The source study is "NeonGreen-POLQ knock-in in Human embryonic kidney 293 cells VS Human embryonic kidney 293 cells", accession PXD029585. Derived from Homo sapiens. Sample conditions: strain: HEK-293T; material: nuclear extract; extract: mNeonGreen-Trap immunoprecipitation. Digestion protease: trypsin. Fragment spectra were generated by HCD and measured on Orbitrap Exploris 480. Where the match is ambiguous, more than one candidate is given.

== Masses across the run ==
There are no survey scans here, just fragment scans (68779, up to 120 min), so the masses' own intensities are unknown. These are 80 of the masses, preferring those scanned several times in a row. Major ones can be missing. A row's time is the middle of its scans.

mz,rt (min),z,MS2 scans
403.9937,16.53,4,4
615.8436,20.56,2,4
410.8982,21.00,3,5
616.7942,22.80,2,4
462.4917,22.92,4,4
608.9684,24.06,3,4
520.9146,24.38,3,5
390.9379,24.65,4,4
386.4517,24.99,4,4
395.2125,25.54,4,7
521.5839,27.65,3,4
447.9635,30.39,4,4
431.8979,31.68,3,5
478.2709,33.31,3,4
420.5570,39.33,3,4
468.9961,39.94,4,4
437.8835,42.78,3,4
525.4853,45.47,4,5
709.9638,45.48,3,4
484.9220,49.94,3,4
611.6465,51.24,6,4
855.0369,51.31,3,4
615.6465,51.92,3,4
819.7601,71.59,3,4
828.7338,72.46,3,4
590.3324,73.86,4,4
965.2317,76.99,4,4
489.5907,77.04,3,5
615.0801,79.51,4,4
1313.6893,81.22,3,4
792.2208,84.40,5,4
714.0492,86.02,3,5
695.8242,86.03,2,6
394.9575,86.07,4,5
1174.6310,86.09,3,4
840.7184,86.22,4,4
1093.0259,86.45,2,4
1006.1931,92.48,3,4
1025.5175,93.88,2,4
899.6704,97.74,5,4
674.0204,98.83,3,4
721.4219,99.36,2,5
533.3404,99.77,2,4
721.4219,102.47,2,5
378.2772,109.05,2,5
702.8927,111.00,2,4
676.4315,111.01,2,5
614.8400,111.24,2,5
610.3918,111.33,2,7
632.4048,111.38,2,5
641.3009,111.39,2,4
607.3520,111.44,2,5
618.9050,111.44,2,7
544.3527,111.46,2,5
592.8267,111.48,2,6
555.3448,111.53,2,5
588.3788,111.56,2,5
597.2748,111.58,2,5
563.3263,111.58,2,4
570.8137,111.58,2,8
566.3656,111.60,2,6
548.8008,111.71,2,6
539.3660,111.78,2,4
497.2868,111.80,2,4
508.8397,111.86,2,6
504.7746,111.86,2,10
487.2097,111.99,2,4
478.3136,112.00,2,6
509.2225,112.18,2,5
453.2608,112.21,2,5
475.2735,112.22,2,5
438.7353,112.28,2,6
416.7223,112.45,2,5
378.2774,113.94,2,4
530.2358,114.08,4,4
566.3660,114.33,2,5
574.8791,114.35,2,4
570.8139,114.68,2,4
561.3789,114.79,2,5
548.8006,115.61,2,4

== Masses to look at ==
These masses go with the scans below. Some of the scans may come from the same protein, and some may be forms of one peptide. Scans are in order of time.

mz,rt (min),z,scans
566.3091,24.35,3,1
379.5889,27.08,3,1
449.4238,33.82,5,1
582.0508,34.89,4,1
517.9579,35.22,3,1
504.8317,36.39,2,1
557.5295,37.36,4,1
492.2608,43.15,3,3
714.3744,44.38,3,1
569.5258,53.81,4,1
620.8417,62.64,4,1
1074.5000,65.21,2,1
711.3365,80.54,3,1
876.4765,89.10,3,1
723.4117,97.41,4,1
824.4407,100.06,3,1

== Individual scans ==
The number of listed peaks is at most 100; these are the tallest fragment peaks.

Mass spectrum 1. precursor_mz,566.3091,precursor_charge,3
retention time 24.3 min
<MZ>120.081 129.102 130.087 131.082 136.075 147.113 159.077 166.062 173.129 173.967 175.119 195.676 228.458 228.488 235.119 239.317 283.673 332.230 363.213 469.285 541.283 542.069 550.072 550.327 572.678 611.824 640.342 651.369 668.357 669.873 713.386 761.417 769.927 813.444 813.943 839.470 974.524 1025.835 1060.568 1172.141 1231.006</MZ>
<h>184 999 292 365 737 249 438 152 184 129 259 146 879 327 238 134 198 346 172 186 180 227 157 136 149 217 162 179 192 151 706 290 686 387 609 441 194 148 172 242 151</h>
Assigned peaks: 147.113 (y1), 332.230 (y3), 469.285 (y4), 283.673 (y5^2+), 669.873 (y11^2+), 713.386 (y12^2+), 769.927 (y13^2+), 813.444 (y14^2+), 159.077 (b2), 839.470 (b8), 129.102 (y1-H2O), 130.087 (y1-NH3), 761.417 (y13-NH3^2+), 131.082 (a2), 235.119 (internal PH), 363.213 (internal PHK), 136.075 (immonium Y), 813.943 (y14^2+ M+1)
Putative peptide: ASLSRPLNYEPHKGK
Reliability: 99%
From: Nucleolar and spindle-associated protein 1 (NUSAP1, Q9BXS6)

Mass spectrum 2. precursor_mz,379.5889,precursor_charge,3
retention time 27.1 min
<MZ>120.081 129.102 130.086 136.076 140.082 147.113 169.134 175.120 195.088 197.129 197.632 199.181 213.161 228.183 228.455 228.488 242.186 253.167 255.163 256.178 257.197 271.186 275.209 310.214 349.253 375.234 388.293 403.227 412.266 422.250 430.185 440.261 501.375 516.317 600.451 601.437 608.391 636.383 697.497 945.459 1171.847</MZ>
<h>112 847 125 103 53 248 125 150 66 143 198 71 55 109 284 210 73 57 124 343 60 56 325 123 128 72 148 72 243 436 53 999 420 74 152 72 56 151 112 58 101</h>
Assigned peaks: 147.113 (y1), 275.209 (y2), 388.293 (y3), 501.375 (y4), 600.451 (y5), 697.497 (y6), 349.253 (y6^2+), 256.178 (b2), 440.261 (b4), 636.383 (b6), 375.234 (b7^2+), 129.102 (y1-H2O), 130.086 (y1-NH3), 257.197 (y2-H2O), 120.081 (b2-NH3^2+), 422.250 (b4-H2O), 228.183 (a2), 412.266 (a4), 608.391 (a6), 169.134 (internal VP-CO), 197.129 (internal VP), 213.161 (internal VL), 242.186 (internal IK), 310.214 (internal PVL)
Putative peptide: RVPSPVLIKK
Reliability: 99%
From: RRP12-like protein (RRP12, Q5JTH9)

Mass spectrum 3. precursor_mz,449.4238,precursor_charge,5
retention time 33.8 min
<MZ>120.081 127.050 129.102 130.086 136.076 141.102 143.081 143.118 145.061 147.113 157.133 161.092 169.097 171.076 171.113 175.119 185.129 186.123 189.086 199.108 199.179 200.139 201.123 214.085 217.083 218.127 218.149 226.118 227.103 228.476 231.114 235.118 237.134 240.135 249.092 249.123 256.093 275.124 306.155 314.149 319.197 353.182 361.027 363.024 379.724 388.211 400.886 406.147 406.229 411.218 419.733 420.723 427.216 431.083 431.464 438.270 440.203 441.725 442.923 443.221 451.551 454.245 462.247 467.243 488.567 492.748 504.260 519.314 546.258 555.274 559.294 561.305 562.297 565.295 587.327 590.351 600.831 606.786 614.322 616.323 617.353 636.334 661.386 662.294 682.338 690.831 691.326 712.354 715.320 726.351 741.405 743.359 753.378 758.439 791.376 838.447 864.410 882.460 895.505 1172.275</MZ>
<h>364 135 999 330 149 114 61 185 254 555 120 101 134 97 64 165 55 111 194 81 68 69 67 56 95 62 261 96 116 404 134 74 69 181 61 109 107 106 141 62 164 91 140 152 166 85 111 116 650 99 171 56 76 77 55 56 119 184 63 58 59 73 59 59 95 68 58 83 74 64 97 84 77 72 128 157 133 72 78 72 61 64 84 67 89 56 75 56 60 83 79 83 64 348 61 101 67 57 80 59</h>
Assigned peaks: 147.113 (y1), 218.149 (y2), 319.197 (y3), 406.229 (y4), 519.314 (y5), 590.351 (y6), 661.386 (y7), 758.439 (y8), 379.724 (y8^2+), 895.505 (y9), 600.831 (y12^2+), 400.886 (y12^3+), 838.447 (y16^2+), 559.294 (y16^3+), 145.061 (b2), 129.102 (y1-H2O), 130.086 (y1-NH3), 200.139 (y2-H2O), 201.123 (y2-NH3), 127.050 (b2-H2O), 256.093 (b3-H2O), 240.135 (internal APA), 306.155 (internal PAH), 120.081 (immonium F)
Putative peptide: GSEFM[+15.9949]FEKAPAHHPAAISTAK
Reliability: 99%
From: RRP12-like protein (RRP12, Q5JTH9)

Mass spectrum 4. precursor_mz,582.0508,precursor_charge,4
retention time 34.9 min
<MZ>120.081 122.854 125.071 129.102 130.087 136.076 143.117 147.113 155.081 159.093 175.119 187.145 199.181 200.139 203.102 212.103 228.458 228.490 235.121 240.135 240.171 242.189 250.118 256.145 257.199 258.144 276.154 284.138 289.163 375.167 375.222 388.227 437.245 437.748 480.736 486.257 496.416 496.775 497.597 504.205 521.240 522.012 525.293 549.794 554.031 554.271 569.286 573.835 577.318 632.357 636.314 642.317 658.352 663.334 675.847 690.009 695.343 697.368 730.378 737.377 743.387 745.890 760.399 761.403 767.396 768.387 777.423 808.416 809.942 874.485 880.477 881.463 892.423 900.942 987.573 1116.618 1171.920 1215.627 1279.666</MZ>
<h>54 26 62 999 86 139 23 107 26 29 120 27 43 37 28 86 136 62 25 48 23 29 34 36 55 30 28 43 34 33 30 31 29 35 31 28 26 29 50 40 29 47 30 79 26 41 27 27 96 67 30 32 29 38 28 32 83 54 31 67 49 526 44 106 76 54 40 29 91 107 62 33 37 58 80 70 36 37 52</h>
Assigned peaks: 175.119 (y1), 289.163 (y2), 388.227 (y3), 525.293 (y4), 767.396 (y6), 880.477 (y7), 636.314 (y10^2+), 808.416 (y13^2+), 695.343 (y17^3+), 242.189 (b2), 900.942 (b15^2+), 892.423 (y15-NH3^2+), 136.076 (immonium Y), 159.093 (immonium W)
Putative peptide: LKPWGQSKENNYLNQHVNR
Reliability: 90%
From: Nucleolar and spindle-associated protein 1 (NUSAP1, Q9BXS6)
Probable co-eluting peptide: KKPNYELLEKEVEK/3 at m/z 582.99, with 147.113 (y1), 257.199 (b2), 276.154 (y2), 760.399 (b6), 761.403 (y6), 987.573 (y8), 1116.618 (y9)

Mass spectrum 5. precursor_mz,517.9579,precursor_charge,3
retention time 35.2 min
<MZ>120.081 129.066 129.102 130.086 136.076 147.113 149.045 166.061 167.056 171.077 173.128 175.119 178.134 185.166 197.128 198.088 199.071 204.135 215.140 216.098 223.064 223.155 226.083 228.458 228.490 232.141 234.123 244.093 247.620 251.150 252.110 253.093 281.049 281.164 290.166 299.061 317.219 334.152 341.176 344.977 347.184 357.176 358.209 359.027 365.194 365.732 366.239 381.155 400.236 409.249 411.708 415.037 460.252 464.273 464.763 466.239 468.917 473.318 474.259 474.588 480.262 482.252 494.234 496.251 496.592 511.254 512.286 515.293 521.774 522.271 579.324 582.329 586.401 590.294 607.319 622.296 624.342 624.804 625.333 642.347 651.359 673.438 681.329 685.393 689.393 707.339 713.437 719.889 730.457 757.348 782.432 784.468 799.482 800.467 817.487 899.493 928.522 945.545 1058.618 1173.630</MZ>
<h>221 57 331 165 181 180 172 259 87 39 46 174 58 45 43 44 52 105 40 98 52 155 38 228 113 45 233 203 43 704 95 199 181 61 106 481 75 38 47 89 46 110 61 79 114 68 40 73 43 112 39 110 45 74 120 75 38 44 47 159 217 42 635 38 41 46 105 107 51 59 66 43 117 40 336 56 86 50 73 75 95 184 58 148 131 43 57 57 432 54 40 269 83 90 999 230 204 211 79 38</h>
Assigned peaks: 147.113 (y1), 204.135 (y2), 317.219 (y3), 473.318 (y4), 586.401 (y5), 673.438 (y6), 730.457 (y7), 365.732 (y7^2+), 817.487 (y8), 409.249 (y8^2+), 945.545 (y9), 1058.618 (y10), 651.359 (y12^2+), 719.889 (y13^2+), 480.262 (y13^3+), 251.150 (b2), 365.194 (b3), 494.234 (b4), 247.620 (b4^2+), 607.319 (b5), 411.708 (b7^2+), 129.102 (y1-H2O), 130.086 (y1-NH3), 713.437 (y7-NH3), 799.482 (y8-H2O), 800.467 (y8-NH3), 400.236 (y8-H2O^2+), 928.522 (y9-NH3), 464.273 (y9-H2O^2+), 464.763 (y9-NH3^2+), 642.347 (y12-H2O^2+), 347.184 (b3-H2O), 590.294 (b5-NH3), 223.155 (a2), 466.239 (a4), 579.324 (a5), 512.286 (precursor-NH3^3+), 198.088 (internal QS-H2O), 216.098 (internal QS), 226.083 (internal NE-H2O), 244.093 (internal NE), 252.110 (internal HN), 357.176 (internal NEL)
Putative peptide: LHNELQSGSLRLGK
Reliability: 99%
From: RRP12-like protein (RRP12, Q5JTH9)
Probable co-eluting peptide: HDVGLPGVSR/2 at m/z 518.78, with 175.119 (y1), 253.093 (b2), 515.293 (y5), 685.393 (y7), 784.468 (y8), 899.493 (y9)

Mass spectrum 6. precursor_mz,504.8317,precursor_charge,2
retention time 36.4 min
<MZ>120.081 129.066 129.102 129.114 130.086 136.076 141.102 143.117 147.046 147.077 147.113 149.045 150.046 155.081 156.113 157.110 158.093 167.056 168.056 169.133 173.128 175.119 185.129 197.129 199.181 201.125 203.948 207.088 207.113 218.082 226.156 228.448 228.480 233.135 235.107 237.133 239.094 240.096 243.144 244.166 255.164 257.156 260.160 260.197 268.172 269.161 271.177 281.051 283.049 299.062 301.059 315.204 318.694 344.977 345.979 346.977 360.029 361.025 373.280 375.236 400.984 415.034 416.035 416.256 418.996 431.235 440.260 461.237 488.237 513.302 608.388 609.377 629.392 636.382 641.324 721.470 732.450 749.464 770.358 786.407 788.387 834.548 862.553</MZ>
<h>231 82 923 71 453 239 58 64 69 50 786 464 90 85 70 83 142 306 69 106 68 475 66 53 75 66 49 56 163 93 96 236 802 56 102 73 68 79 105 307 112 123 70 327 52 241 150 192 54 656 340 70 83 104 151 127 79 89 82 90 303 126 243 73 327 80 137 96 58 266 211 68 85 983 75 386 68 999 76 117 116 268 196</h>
Compared with scan 2, the neutral mass is about 128.10 Da lighter. The peaks in common include that scan's b4, b6, b7^2+ and y1. Moved by the same mass: scan 2's y3 to 260.197 (y2 here), y4 to 373.280 (y3 here).
Assigned peaks: 147.113 (y1), 260.197 (y2), 373.280 (y3), 440.260 (b4), 269.161 (b5^2+), 636.382 (b6), 318.694 (b6^2+), 749.464 (b7), 375.236 (b7^2+), 862.553 (b8), 129.102 (y1-H2O), 130.086 (y1-NH3), 834.548 (y8-H2O), 129.114 (a1), 608.388 (a6), 721.470 (a7)
Putative peptide: RVPSPVLIK
Reliability: 95%
From: RRP12-like protein (RRP12, Q5JTH9)

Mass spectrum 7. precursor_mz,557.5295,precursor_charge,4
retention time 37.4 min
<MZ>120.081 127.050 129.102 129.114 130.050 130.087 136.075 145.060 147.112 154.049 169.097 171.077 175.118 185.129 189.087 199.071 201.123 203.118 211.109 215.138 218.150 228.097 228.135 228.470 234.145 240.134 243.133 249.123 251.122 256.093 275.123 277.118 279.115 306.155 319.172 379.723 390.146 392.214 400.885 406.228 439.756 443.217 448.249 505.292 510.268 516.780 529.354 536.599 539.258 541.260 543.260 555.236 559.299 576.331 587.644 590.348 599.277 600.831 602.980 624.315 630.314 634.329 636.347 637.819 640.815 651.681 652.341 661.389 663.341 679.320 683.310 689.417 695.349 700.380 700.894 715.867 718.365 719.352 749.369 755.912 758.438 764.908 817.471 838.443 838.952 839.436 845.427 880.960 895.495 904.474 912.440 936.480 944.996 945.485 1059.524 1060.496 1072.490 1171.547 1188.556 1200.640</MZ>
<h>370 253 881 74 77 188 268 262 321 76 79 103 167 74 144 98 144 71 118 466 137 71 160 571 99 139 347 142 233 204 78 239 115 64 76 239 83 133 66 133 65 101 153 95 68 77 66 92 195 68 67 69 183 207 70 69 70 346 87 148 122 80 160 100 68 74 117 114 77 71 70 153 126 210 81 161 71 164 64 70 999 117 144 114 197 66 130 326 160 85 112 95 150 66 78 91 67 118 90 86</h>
Compared with scan 3, this peptide measures about 15.99 Da lighter. Recurring here: scan 3's y7, y8, y8^2+, y9, y12^2+, y12^3+, y16^2+ and y16^3+.
Assigned peaks: 147.112 (y1), 218.150 (y2), 406.228 (y4), 590.348 (y6), 661.389 (y7), 758.438 (y8), 379.723 (y8^2+), 895.495 (y9), 448.249 (y9^2+), 516.780 (y10^2+), 1200.640 (y12), 600.831 (y12^2+), 400.885 (y12^3+), 636.347 (y13^2+), 764.908 (y15^2+), 838.443 (y16^2+), 559.299 (y16^3+), 602.980 (y17^3+), 145.060 (b2), 129.102 (y1-H2O), 130.087 (y1-NH3), 201.123 (y2-NH3), 755.912 (y15-H2O^2+), 127.050 (b2-H2O), 256.093 (b3-H2O), 240.134 (internal APA), 306.155 (internal PAH), 120.081 (immonium F), 838.952 (y16^2+ M+1)
Putative peptide: GSEFMFEKAPAHHPAAISTAK
Reliability: 99%
From: RRP12-like protein (RRP12, Q5JTH9)
Probable co-eluting peptide: LEVQATDREENKQIALGTSK/4 at m/z 558.30, with 234.145 (y2), 243.133 (b2), 392.214 (y4), 576.331 (y6), 689.417 (y7), 817.471 (y8), 1171.547 (b10)

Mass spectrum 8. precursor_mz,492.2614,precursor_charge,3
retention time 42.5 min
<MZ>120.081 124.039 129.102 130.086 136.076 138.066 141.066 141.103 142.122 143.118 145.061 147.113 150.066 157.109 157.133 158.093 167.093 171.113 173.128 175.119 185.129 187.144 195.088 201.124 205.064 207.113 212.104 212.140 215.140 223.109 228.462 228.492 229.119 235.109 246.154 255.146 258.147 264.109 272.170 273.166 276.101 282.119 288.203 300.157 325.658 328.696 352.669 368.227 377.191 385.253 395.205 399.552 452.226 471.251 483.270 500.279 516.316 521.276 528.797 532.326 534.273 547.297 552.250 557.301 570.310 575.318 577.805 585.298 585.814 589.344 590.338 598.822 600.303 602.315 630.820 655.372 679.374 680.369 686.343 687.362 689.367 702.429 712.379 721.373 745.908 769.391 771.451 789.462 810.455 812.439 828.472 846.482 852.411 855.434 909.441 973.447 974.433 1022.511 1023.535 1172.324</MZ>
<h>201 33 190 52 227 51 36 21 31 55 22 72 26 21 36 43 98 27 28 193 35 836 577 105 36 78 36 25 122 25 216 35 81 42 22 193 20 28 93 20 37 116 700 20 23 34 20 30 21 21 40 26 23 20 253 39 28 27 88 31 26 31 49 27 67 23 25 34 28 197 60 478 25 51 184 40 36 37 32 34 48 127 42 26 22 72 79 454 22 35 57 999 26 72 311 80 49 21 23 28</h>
Assigned peaks: 175.119 (y1), 288.203 (y2), 500.279 (y4), 328.696 (y5^2+), 528.797 (y9^2+), 602.315 (y10^2+), 630.820 (y11^2+), 687.362 (y12^2+), 215.140 (b2), 157.109 (y1-H2O), 158.093 (y1-NH3), 855.434 (y7-NH3), 570.310 (y10-CH4SO^2+), 598.822 (y11-CH4SO^2+), 585.298 (b6-H2O), 187.144 (a2), 276.101 (internal GM[+15.9949]A)
Putative peptide: TLGM[+15.9949]AISERPDLR
Reliability: 99%
From: RRP12-like protein (RRP12, Q5JTH9)
Probable co-eluting peptide: HGSLGFLPR/2 at m/z 492.27, with 195.088 (b2), 272.170 (y2), 282.119 (b3), 385.253 (y3), 395.205 (b4), 452.226 (b5), 532.326 (y4), 589.344 (y5), 702.429 (y6), 712.379 (b7), 789.462 (y7), 846.482 (y8)

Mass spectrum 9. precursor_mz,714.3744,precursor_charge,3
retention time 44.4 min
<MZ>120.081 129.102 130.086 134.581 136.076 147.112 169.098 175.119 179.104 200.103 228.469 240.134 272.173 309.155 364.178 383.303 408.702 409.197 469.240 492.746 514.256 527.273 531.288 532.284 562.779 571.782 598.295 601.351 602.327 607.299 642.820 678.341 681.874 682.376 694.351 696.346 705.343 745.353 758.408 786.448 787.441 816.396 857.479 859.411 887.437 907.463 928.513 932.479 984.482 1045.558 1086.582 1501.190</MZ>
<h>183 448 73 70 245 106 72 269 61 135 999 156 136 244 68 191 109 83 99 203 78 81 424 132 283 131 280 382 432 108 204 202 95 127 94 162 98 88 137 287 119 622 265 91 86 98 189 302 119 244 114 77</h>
Assigned peaks: 175.119 (y1), 531.288 (y5), 602.327 (y6), 786.448 (y8), 857.479 (y9), 928.513 (y10), 1086.582 (y12), 745.353 (b9), 816.396 (b10), 408.702 (b10^2+), 984.482 (b12), 492.746 (b12^2+), 571.782 (b14^2+), 607.299 (b15^2+), 642.820 (b16^2+), 678.341 (b17^2+), 514.256 (y5-NH3), 364.178 (b9-H2O^2+), 562.779 (b14-H2O^2+), 598.295 (b15-H2O^2+), 705.343 (b18-NH3^2+), 169.098 (internal AP), 240.134 (internal AAP), 469.240 (internal PAASAA)
Putative peptide: RSGASGASAAPAASAAAALAPSATR
Reliability: 90%
From: Centromere protein V (CENPV, Q7Z7K6)

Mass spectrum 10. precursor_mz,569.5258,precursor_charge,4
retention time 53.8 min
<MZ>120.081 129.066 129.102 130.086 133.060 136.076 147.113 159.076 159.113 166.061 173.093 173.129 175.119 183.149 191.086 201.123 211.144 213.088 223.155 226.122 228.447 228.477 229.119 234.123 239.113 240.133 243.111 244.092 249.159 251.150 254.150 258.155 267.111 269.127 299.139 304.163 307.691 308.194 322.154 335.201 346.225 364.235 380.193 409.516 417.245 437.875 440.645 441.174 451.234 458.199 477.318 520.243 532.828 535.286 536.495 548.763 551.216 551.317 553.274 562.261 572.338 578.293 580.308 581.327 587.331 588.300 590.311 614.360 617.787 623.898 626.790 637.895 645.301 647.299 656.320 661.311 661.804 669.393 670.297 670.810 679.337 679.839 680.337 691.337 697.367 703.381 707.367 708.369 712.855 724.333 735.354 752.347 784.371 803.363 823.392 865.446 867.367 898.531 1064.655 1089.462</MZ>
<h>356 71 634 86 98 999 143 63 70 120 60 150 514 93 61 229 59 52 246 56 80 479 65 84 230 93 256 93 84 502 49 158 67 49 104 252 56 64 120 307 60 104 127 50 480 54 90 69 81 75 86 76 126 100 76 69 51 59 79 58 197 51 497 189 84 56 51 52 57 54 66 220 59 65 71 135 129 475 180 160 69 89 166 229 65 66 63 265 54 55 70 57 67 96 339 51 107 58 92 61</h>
Assigned peaks: 175.119 (y1), 304.163 (y2), 417.245 (y3), 580.308 (y4), 708.369 (y5), 823.392 (y6), 251.150 (b2), 380.193 (b3), 451.234 (b4), 226.122 (b4^2+), 588.300 (b5), 735.354 (b6), 562.261 (b9^2+), 626.790 (b10^2+), 670.297 (b11^2+), 784.371 (b13^2+), 691.337 (y5-NH3), 553.274 (b9-H2O^2+), 617.787 (b10-H2O^2+), 661.311 (b11-H2O^2+), 661.804 (b11-NH3^2+), 223.155 (a2), 707.367 (a6), 173.129 (internal SI-CO), 201.123 (internal SI), 229.119 (internal ID), 244.092 (internal DQ), 520.243 (internal IDQY), 120.081 (immonium F), 136.076 (immonium Y)
Putative peptide: LHEAHFKEMESIDQYIER
Reliability: 99%
From: Nucleolar and spindle-associated protein 1 (NUSAP1, Q9BXS6)

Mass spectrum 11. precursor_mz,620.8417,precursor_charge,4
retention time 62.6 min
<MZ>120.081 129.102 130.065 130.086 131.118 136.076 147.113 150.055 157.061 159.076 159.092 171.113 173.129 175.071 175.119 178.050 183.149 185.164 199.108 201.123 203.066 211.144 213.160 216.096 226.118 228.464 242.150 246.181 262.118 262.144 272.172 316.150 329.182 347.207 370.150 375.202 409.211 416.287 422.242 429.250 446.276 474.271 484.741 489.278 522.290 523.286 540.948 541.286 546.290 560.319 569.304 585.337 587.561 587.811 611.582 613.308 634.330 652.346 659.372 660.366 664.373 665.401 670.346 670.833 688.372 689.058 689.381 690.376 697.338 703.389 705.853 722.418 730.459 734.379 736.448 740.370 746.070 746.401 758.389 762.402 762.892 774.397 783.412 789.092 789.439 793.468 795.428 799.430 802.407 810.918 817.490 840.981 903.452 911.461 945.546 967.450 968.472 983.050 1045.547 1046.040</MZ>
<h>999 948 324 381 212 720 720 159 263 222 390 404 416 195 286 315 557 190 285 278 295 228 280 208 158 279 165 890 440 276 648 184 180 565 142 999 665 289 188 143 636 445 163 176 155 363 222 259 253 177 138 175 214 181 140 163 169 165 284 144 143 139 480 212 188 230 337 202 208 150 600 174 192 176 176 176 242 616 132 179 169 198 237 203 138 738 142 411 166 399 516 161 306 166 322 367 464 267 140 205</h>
Against scan 5, this peptide measures about 928.49 Da heavier. Shared peaks include that scan's y1, y7, y8 and y9.
Assigned peaks: 147.113 (y1), 730.459 (y7), 817.490 (y8), 945.546 (y9), 983.050 (y18^2+), 722.418 (y20^3+), 203.066 (b2), 316.150 (b3), 129.102 (y1-H2O), 130.086 (y1-NH3), 585.337 (y11-H2O^2+), 175.071 (a2)
Putative peptide: SDLTVDAVKLHNELQSGSLRLGK
Reliability: 90%
From: RRP12-like protein (RRP12, Q5JTH9)

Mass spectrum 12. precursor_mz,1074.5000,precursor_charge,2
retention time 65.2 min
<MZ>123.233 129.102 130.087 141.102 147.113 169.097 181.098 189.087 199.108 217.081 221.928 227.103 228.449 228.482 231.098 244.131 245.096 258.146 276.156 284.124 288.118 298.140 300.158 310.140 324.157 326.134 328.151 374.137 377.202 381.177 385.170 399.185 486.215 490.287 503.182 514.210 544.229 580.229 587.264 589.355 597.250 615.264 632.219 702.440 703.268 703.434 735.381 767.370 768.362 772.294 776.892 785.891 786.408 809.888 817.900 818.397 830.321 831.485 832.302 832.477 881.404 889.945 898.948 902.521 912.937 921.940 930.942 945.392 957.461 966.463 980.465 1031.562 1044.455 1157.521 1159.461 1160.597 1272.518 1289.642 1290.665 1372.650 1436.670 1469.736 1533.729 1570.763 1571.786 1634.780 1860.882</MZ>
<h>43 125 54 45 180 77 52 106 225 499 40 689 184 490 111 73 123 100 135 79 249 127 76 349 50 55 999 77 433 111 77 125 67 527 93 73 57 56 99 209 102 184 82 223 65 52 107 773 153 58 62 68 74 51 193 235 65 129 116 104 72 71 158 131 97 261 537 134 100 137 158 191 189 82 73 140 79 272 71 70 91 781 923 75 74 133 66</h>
Assigned peaks: 147.113 (y1), 276.156 (y2), 377.202 (y3), 490.287 (y4), 589.355 (y5), 702.440 (y6), 831.485 (y7), 902.521 (y8), 1031.562 (y9), 1160.597 (y10), 1289.642 (y11), 1436.670 (y12), 1533.729 (y13), 767.370 (y13^2+), 1634.780 (y14), 817.900 (y14^2+), 1860.882 (y16), 930.942 (y16^2+), 966.463 (y17^2+), 217.081 (b2), 288.118 (b3), 385.170 (b4), 514.210 (b5), 615.264 (b6), 129.102 (y1-H2O), 130.087 (y1-NH3), 258.146 (y2-H2O), 1469.736 (y13-CH4SO), 785.891 (y14-CH4SO^2+), 898.948 (y16-CH4SO^2+), 921.940 (y16-H2O^2+), 957.461 (y17-H2O^2+), 597.250 (b6-H2O), 189.087 (a2), 587.264 (a6), 141.102 (internal AP-CO), 169.097 (internal AP), 181.098 (internal TP-H2O), 199.108 (internal TP), 227.103 (internal PE), 231.098 (internal ET), 245.096 (internal PM[+15.9949]), 298.140 (internal EAP), 310.140 (internal PET-H2O), 328.151 (internal PET), 374.137 (internal PM[+15.9949]E), 399.185 (internal APET), 503.182 (internal PM[+15.9949]EE), 632.219 (internal PM[+15.9949]EEE), 818.397 (y14^2+ M+1)
Putative peptide: SEAPETPM[+15.9949]EEEAELVLTEK
Reliability: 99%
From: RRP12-like protein (RRP12, Q5JTH9)

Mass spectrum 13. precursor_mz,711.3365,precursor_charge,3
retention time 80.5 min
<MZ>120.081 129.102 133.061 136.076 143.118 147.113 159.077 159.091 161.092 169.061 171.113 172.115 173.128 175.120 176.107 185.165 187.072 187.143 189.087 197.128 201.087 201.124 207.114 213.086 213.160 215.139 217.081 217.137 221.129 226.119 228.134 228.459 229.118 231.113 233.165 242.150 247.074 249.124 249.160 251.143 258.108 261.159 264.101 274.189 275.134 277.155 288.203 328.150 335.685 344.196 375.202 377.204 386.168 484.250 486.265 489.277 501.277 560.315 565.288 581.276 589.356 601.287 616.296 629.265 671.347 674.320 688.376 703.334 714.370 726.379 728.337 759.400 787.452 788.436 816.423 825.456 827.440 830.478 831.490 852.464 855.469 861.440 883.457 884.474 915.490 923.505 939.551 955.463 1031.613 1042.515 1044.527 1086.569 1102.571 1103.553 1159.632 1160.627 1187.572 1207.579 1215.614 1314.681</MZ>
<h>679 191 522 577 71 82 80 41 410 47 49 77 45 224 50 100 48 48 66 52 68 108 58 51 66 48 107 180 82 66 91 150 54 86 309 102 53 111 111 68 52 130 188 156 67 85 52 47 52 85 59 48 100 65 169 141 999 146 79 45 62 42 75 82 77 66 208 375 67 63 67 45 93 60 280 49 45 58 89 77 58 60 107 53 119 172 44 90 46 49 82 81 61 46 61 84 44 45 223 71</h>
Compared with scan 12, this peptide measures about 16.00 Da lighter. Recurring here: that scan's b2, y1, y3, y5 and y7.
Assigned peaks: 147.113 (y1), 377.204 (y3), 589.356 (y5), 831.490 (y7), 1160.627 (y10), 217.081 (b2), 129.102 (y1-H2O), 189.087 (a2)
Putative peptide: SEAPETPMEEEAELVLTEK
Reliability: 90%
From: RRP12-like protein (RRP12, Q5JTH9)
Probable co-eluting peptide: LFNLVHQAYEVLSDPQTR/3 at m/z 710.70, with 175.120 (y1), 261.159 (b2), 375.202 (b3), 501.277 (y4), 703.334 (y6), 816.423 (y7), 915.490 (y8), 923.505 (b8), 1044.527 (y9), 1086.569 (b9), 1215.614 (b10), 1314.681 (b11)

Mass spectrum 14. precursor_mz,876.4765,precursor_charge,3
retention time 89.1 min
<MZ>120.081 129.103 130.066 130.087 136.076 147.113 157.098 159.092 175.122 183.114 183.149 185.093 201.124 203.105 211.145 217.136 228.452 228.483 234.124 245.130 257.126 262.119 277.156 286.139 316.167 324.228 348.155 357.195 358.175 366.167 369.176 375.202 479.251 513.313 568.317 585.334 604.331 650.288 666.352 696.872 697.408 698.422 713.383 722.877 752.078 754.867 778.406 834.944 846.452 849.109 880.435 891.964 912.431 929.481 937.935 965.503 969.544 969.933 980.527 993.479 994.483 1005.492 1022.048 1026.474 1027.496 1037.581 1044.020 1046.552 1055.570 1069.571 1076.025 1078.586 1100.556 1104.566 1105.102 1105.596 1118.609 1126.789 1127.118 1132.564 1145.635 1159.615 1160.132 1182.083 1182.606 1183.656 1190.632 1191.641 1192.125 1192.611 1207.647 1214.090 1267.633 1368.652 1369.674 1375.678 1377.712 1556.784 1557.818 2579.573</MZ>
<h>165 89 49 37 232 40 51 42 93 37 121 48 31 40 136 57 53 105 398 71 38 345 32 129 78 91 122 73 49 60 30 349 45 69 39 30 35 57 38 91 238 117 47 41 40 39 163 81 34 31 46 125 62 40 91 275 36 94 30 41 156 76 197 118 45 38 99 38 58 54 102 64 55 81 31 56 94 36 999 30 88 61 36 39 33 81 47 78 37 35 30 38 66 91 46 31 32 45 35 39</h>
Assigned peaks: 175.122 (y1), 697.408 (y6), 1207.647 (y12), 604.331 (y12^2+), 696.872 (y14^2+), 778.406 (y15^2+), 834.944 (y16^2+), 891.964 (y17^2+), 965.503 (y18^2+), 1022.048 (y19^2+), 1078.586 (y20^2+), 1127.118 (y21^2+), 1183.656 (y22^2+), 262.119 (b2), 375.202 (b3), 585.334 (b5), 698.422 (b6), 1190.632 (y12-NH3), 1069.571 (y20-H2O^2+), 1118.609 (y21-NH3^2+), 357.195 (b3-H2O), 358.175 (b3-NH3), 568.317 (b5-NH3), 234.124 (a2), 183.149 (internal LP-CO), 211.145 (internal LP), 277.156 (internal LY), 324.228 (internal LPI), 120.081 (immonium F), 136.076 (immonium Y)
Putative peptide: NFLPILFNLYGQPVAAGDTPAPRR
Reliability: 99%
From: RRP12-like protein (RRP12, Q5JTH9)
Probable co-eluting peptide: VGEVTYVELLMDAEGK/2 at m/z 876.94, with 147.113 (y1), 157.098 (b2), 286.139 (b3), 1005.492 (y9), 1104.566 (y10), 1267.633 (y11)

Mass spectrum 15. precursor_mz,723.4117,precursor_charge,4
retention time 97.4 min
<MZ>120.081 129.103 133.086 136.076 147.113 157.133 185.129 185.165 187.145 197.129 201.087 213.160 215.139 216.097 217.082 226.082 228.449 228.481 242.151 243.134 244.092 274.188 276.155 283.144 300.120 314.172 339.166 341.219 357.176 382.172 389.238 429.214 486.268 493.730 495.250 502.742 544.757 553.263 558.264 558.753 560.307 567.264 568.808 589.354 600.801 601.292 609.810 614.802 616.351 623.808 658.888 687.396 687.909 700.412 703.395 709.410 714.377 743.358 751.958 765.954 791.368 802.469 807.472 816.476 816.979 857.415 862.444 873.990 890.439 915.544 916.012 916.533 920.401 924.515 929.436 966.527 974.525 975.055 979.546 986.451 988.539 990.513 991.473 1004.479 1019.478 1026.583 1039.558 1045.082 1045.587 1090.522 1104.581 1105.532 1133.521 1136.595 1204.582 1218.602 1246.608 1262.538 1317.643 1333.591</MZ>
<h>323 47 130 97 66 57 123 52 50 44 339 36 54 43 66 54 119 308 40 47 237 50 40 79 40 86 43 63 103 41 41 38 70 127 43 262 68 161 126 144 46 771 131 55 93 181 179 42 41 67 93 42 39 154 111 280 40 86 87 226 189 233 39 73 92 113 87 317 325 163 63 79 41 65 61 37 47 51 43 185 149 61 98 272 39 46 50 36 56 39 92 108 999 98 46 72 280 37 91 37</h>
Assigned peaks: 147.113 (y1), 276.155 (y2), 389.238 (y3), 589.354 (y5), 703.395 (y6), 802.469 (y7), 915.544 (y8), 658.888 (b11^2+), 709.410 (b12^2+), 765.954 (b13^2+), 816.476 (b14^2+), 873.990 (b15^2+), 924.515 (b16^2+), 988.539 (b17^2+), 1045.082 (b18^2+), 129.103 (y1-H2O), 1026.583 (y9-NH3), 1045.587 (y18-H2O^2+), 700.412 (b12-H2O^2+), 807.472 (b14-H2O^2+), 916.012 (b16-NH3^2+), 979.546 (b17-H2O^2+), 341.219 (internal QLV), 136.076 (immonium Y), 816.979 (b14^2+ M+1)
Putative peptide: RAVLETIRTYLTITDTQLVNSLLEK
Reliability: 99%
From: RRP12-like protein (RRP12, Q5JTH9)

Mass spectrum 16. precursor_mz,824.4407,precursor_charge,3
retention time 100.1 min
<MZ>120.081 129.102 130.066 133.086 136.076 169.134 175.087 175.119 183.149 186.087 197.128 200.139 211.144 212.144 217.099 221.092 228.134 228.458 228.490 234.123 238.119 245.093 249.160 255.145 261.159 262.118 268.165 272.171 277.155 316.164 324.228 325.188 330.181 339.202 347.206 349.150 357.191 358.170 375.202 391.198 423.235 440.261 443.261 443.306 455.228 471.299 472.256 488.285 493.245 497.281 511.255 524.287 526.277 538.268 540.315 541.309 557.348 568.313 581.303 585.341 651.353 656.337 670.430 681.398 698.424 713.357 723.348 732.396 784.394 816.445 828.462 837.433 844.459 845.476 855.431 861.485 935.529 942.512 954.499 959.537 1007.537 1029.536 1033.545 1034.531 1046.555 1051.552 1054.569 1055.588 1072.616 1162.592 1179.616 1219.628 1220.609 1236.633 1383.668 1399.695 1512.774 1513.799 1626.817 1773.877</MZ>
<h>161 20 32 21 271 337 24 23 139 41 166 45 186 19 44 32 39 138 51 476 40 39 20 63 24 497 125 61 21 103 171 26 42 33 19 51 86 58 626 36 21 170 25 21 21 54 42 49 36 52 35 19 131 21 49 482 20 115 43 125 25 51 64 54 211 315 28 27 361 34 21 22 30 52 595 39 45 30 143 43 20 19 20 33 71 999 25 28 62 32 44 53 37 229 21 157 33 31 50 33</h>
Against scan 14, this peptide measures about 156.11 Da lighter. The peaks in common include that scan's b2, b3, b5, b6 and y1. Moved by the same mass, divided by the ion's charge: that scan's y6 to 541.309 (y5 here), y12 to 1051.552 (y11 here), y12^2+ to 526.277 (y11^2+ here).
Assigned peaks: 175.119 (y1), 272.171 (y2), 440.261 (y4), 541.309 (y5), 656.337 (y6), 713.357 (y7), 784.394 (y8), 855.431 (y9), 954.499 (y10), 1051.552 (y11), 526.277 (y11^2+), 1179.616 (y12), 1236.633 (y13), 1399.695 (y14), 1512.774 (y15), 1626.817 (y16), 1773.877 (y17), 262.118 (b2), 375.202 (b3), 472.256 (b4), 585.341 (b5), 698.424 (b6), 959.537 (b8), 1072.616 (b9), 255.145 (y2-NH3), 423.235 (y4-NH3), 524.287 (y5-NH3), 1033.545 (y11-H2O), 1034.531 (y11-NH3), 1162.592 (y12-NH3), 581.303 (y12-H2O^2+), 245.093 (b2-NH3), 357.191 (b3-H2O), 455.228 (b4-NH3), 568.313 (b5-NH3), 681.398 (b6-NH3), 828.462 (b7-NH3), 942.512 (b8-NH3), 1055.588 (b9-NH3), 234.123 (a2), 347.206 (a3), 557.348 (a5), 670.430 (a6), 169.134 (internal PV-CO), 183.149 (internal LP-CO), 186.087 (internal GQ), 197.128 (internal PV), 200.139 (internal NL-CO), 211.144 (internal LP), 221.092 (internal YG), 228.134 (internal NL), 249.160 (internal LY-CO), 261.159 (internal FL), 268.165 (internal PVA), 277.155 (internal LY), 324.228 (internal LPI), 325.188 (internal QPV), 339.202 (internal PVAA), 349.150 (internal YGQ), 391.198 (internal NLY), 471.299 (internal FLPI), 488.285 (internal ILFN), 511.255 (internal PVAAGD), 538.268 (internal FNLY), 120.081 (immonium F), 136.076 (immonium Y)
Putative peptide: NFLPILFNLYGQPVAAGDTPAPR
Reliability: 99%
From: RRP12-like protein (RRP12, Q5JTH9)

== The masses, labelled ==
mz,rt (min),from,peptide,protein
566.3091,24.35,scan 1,ASLSRPLNYEPHKGK,NUSAP1
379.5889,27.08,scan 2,RVPSPVLIKK,RRP12
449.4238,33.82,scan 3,GSEFM[+15.9949]FEKAPAHHPAAISTAK,RRP12
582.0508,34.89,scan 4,LKPWGQSKENNYLNQHVNR,NUSAP1
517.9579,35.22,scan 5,LHNELQSGSLRLGK,RRP12
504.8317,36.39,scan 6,RVPSPVLIK,RRP12
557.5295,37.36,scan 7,GSEFMFEKAPAHHPAAISTAK,RRP12
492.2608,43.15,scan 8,TLGM[+15.9949]AISERPDLR,RRP12
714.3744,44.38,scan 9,RSGASGASAAPAASAAAALAPSATR,CENPV
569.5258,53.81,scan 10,LHEAHFKEMESIDQYIER,NUSAP1
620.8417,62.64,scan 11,SDLTVDAVKLHNELQSGSLRLGK,RRP12
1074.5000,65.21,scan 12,SEAPETPM[+15.9949]EEEAELVLTEK,RRP12
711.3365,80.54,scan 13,SEAPETPMEEEAELVLTEK,RRP12
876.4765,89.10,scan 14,NFLPILFNLYGQPVAAGDTPAPRR,RRP12
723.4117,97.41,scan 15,RAVLETIRTYLTITDTQLVNSLLEK,RRP12
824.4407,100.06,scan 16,NFLPILFNLYGQPVAAGDTPAPR,RRP12

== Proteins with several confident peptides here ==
- Scans 1, 4 and 10: 3 peptides of Nucleolar and spindle-associated protein 1 (NUSAP1, Q9BXS6). These scans cover residues 188-205 and 362-395 of its 441 residues.
- Scans 2, 3, 5, 6, 7, 8, 11, 12, 13, 14, 15 and 16: 10 peptides of RRP12-like protein (RRP12, Q5JTH9). These scans cover residues 49-90, 177-186, 266-286, 646-658 and 688-735 of its 1297 residues.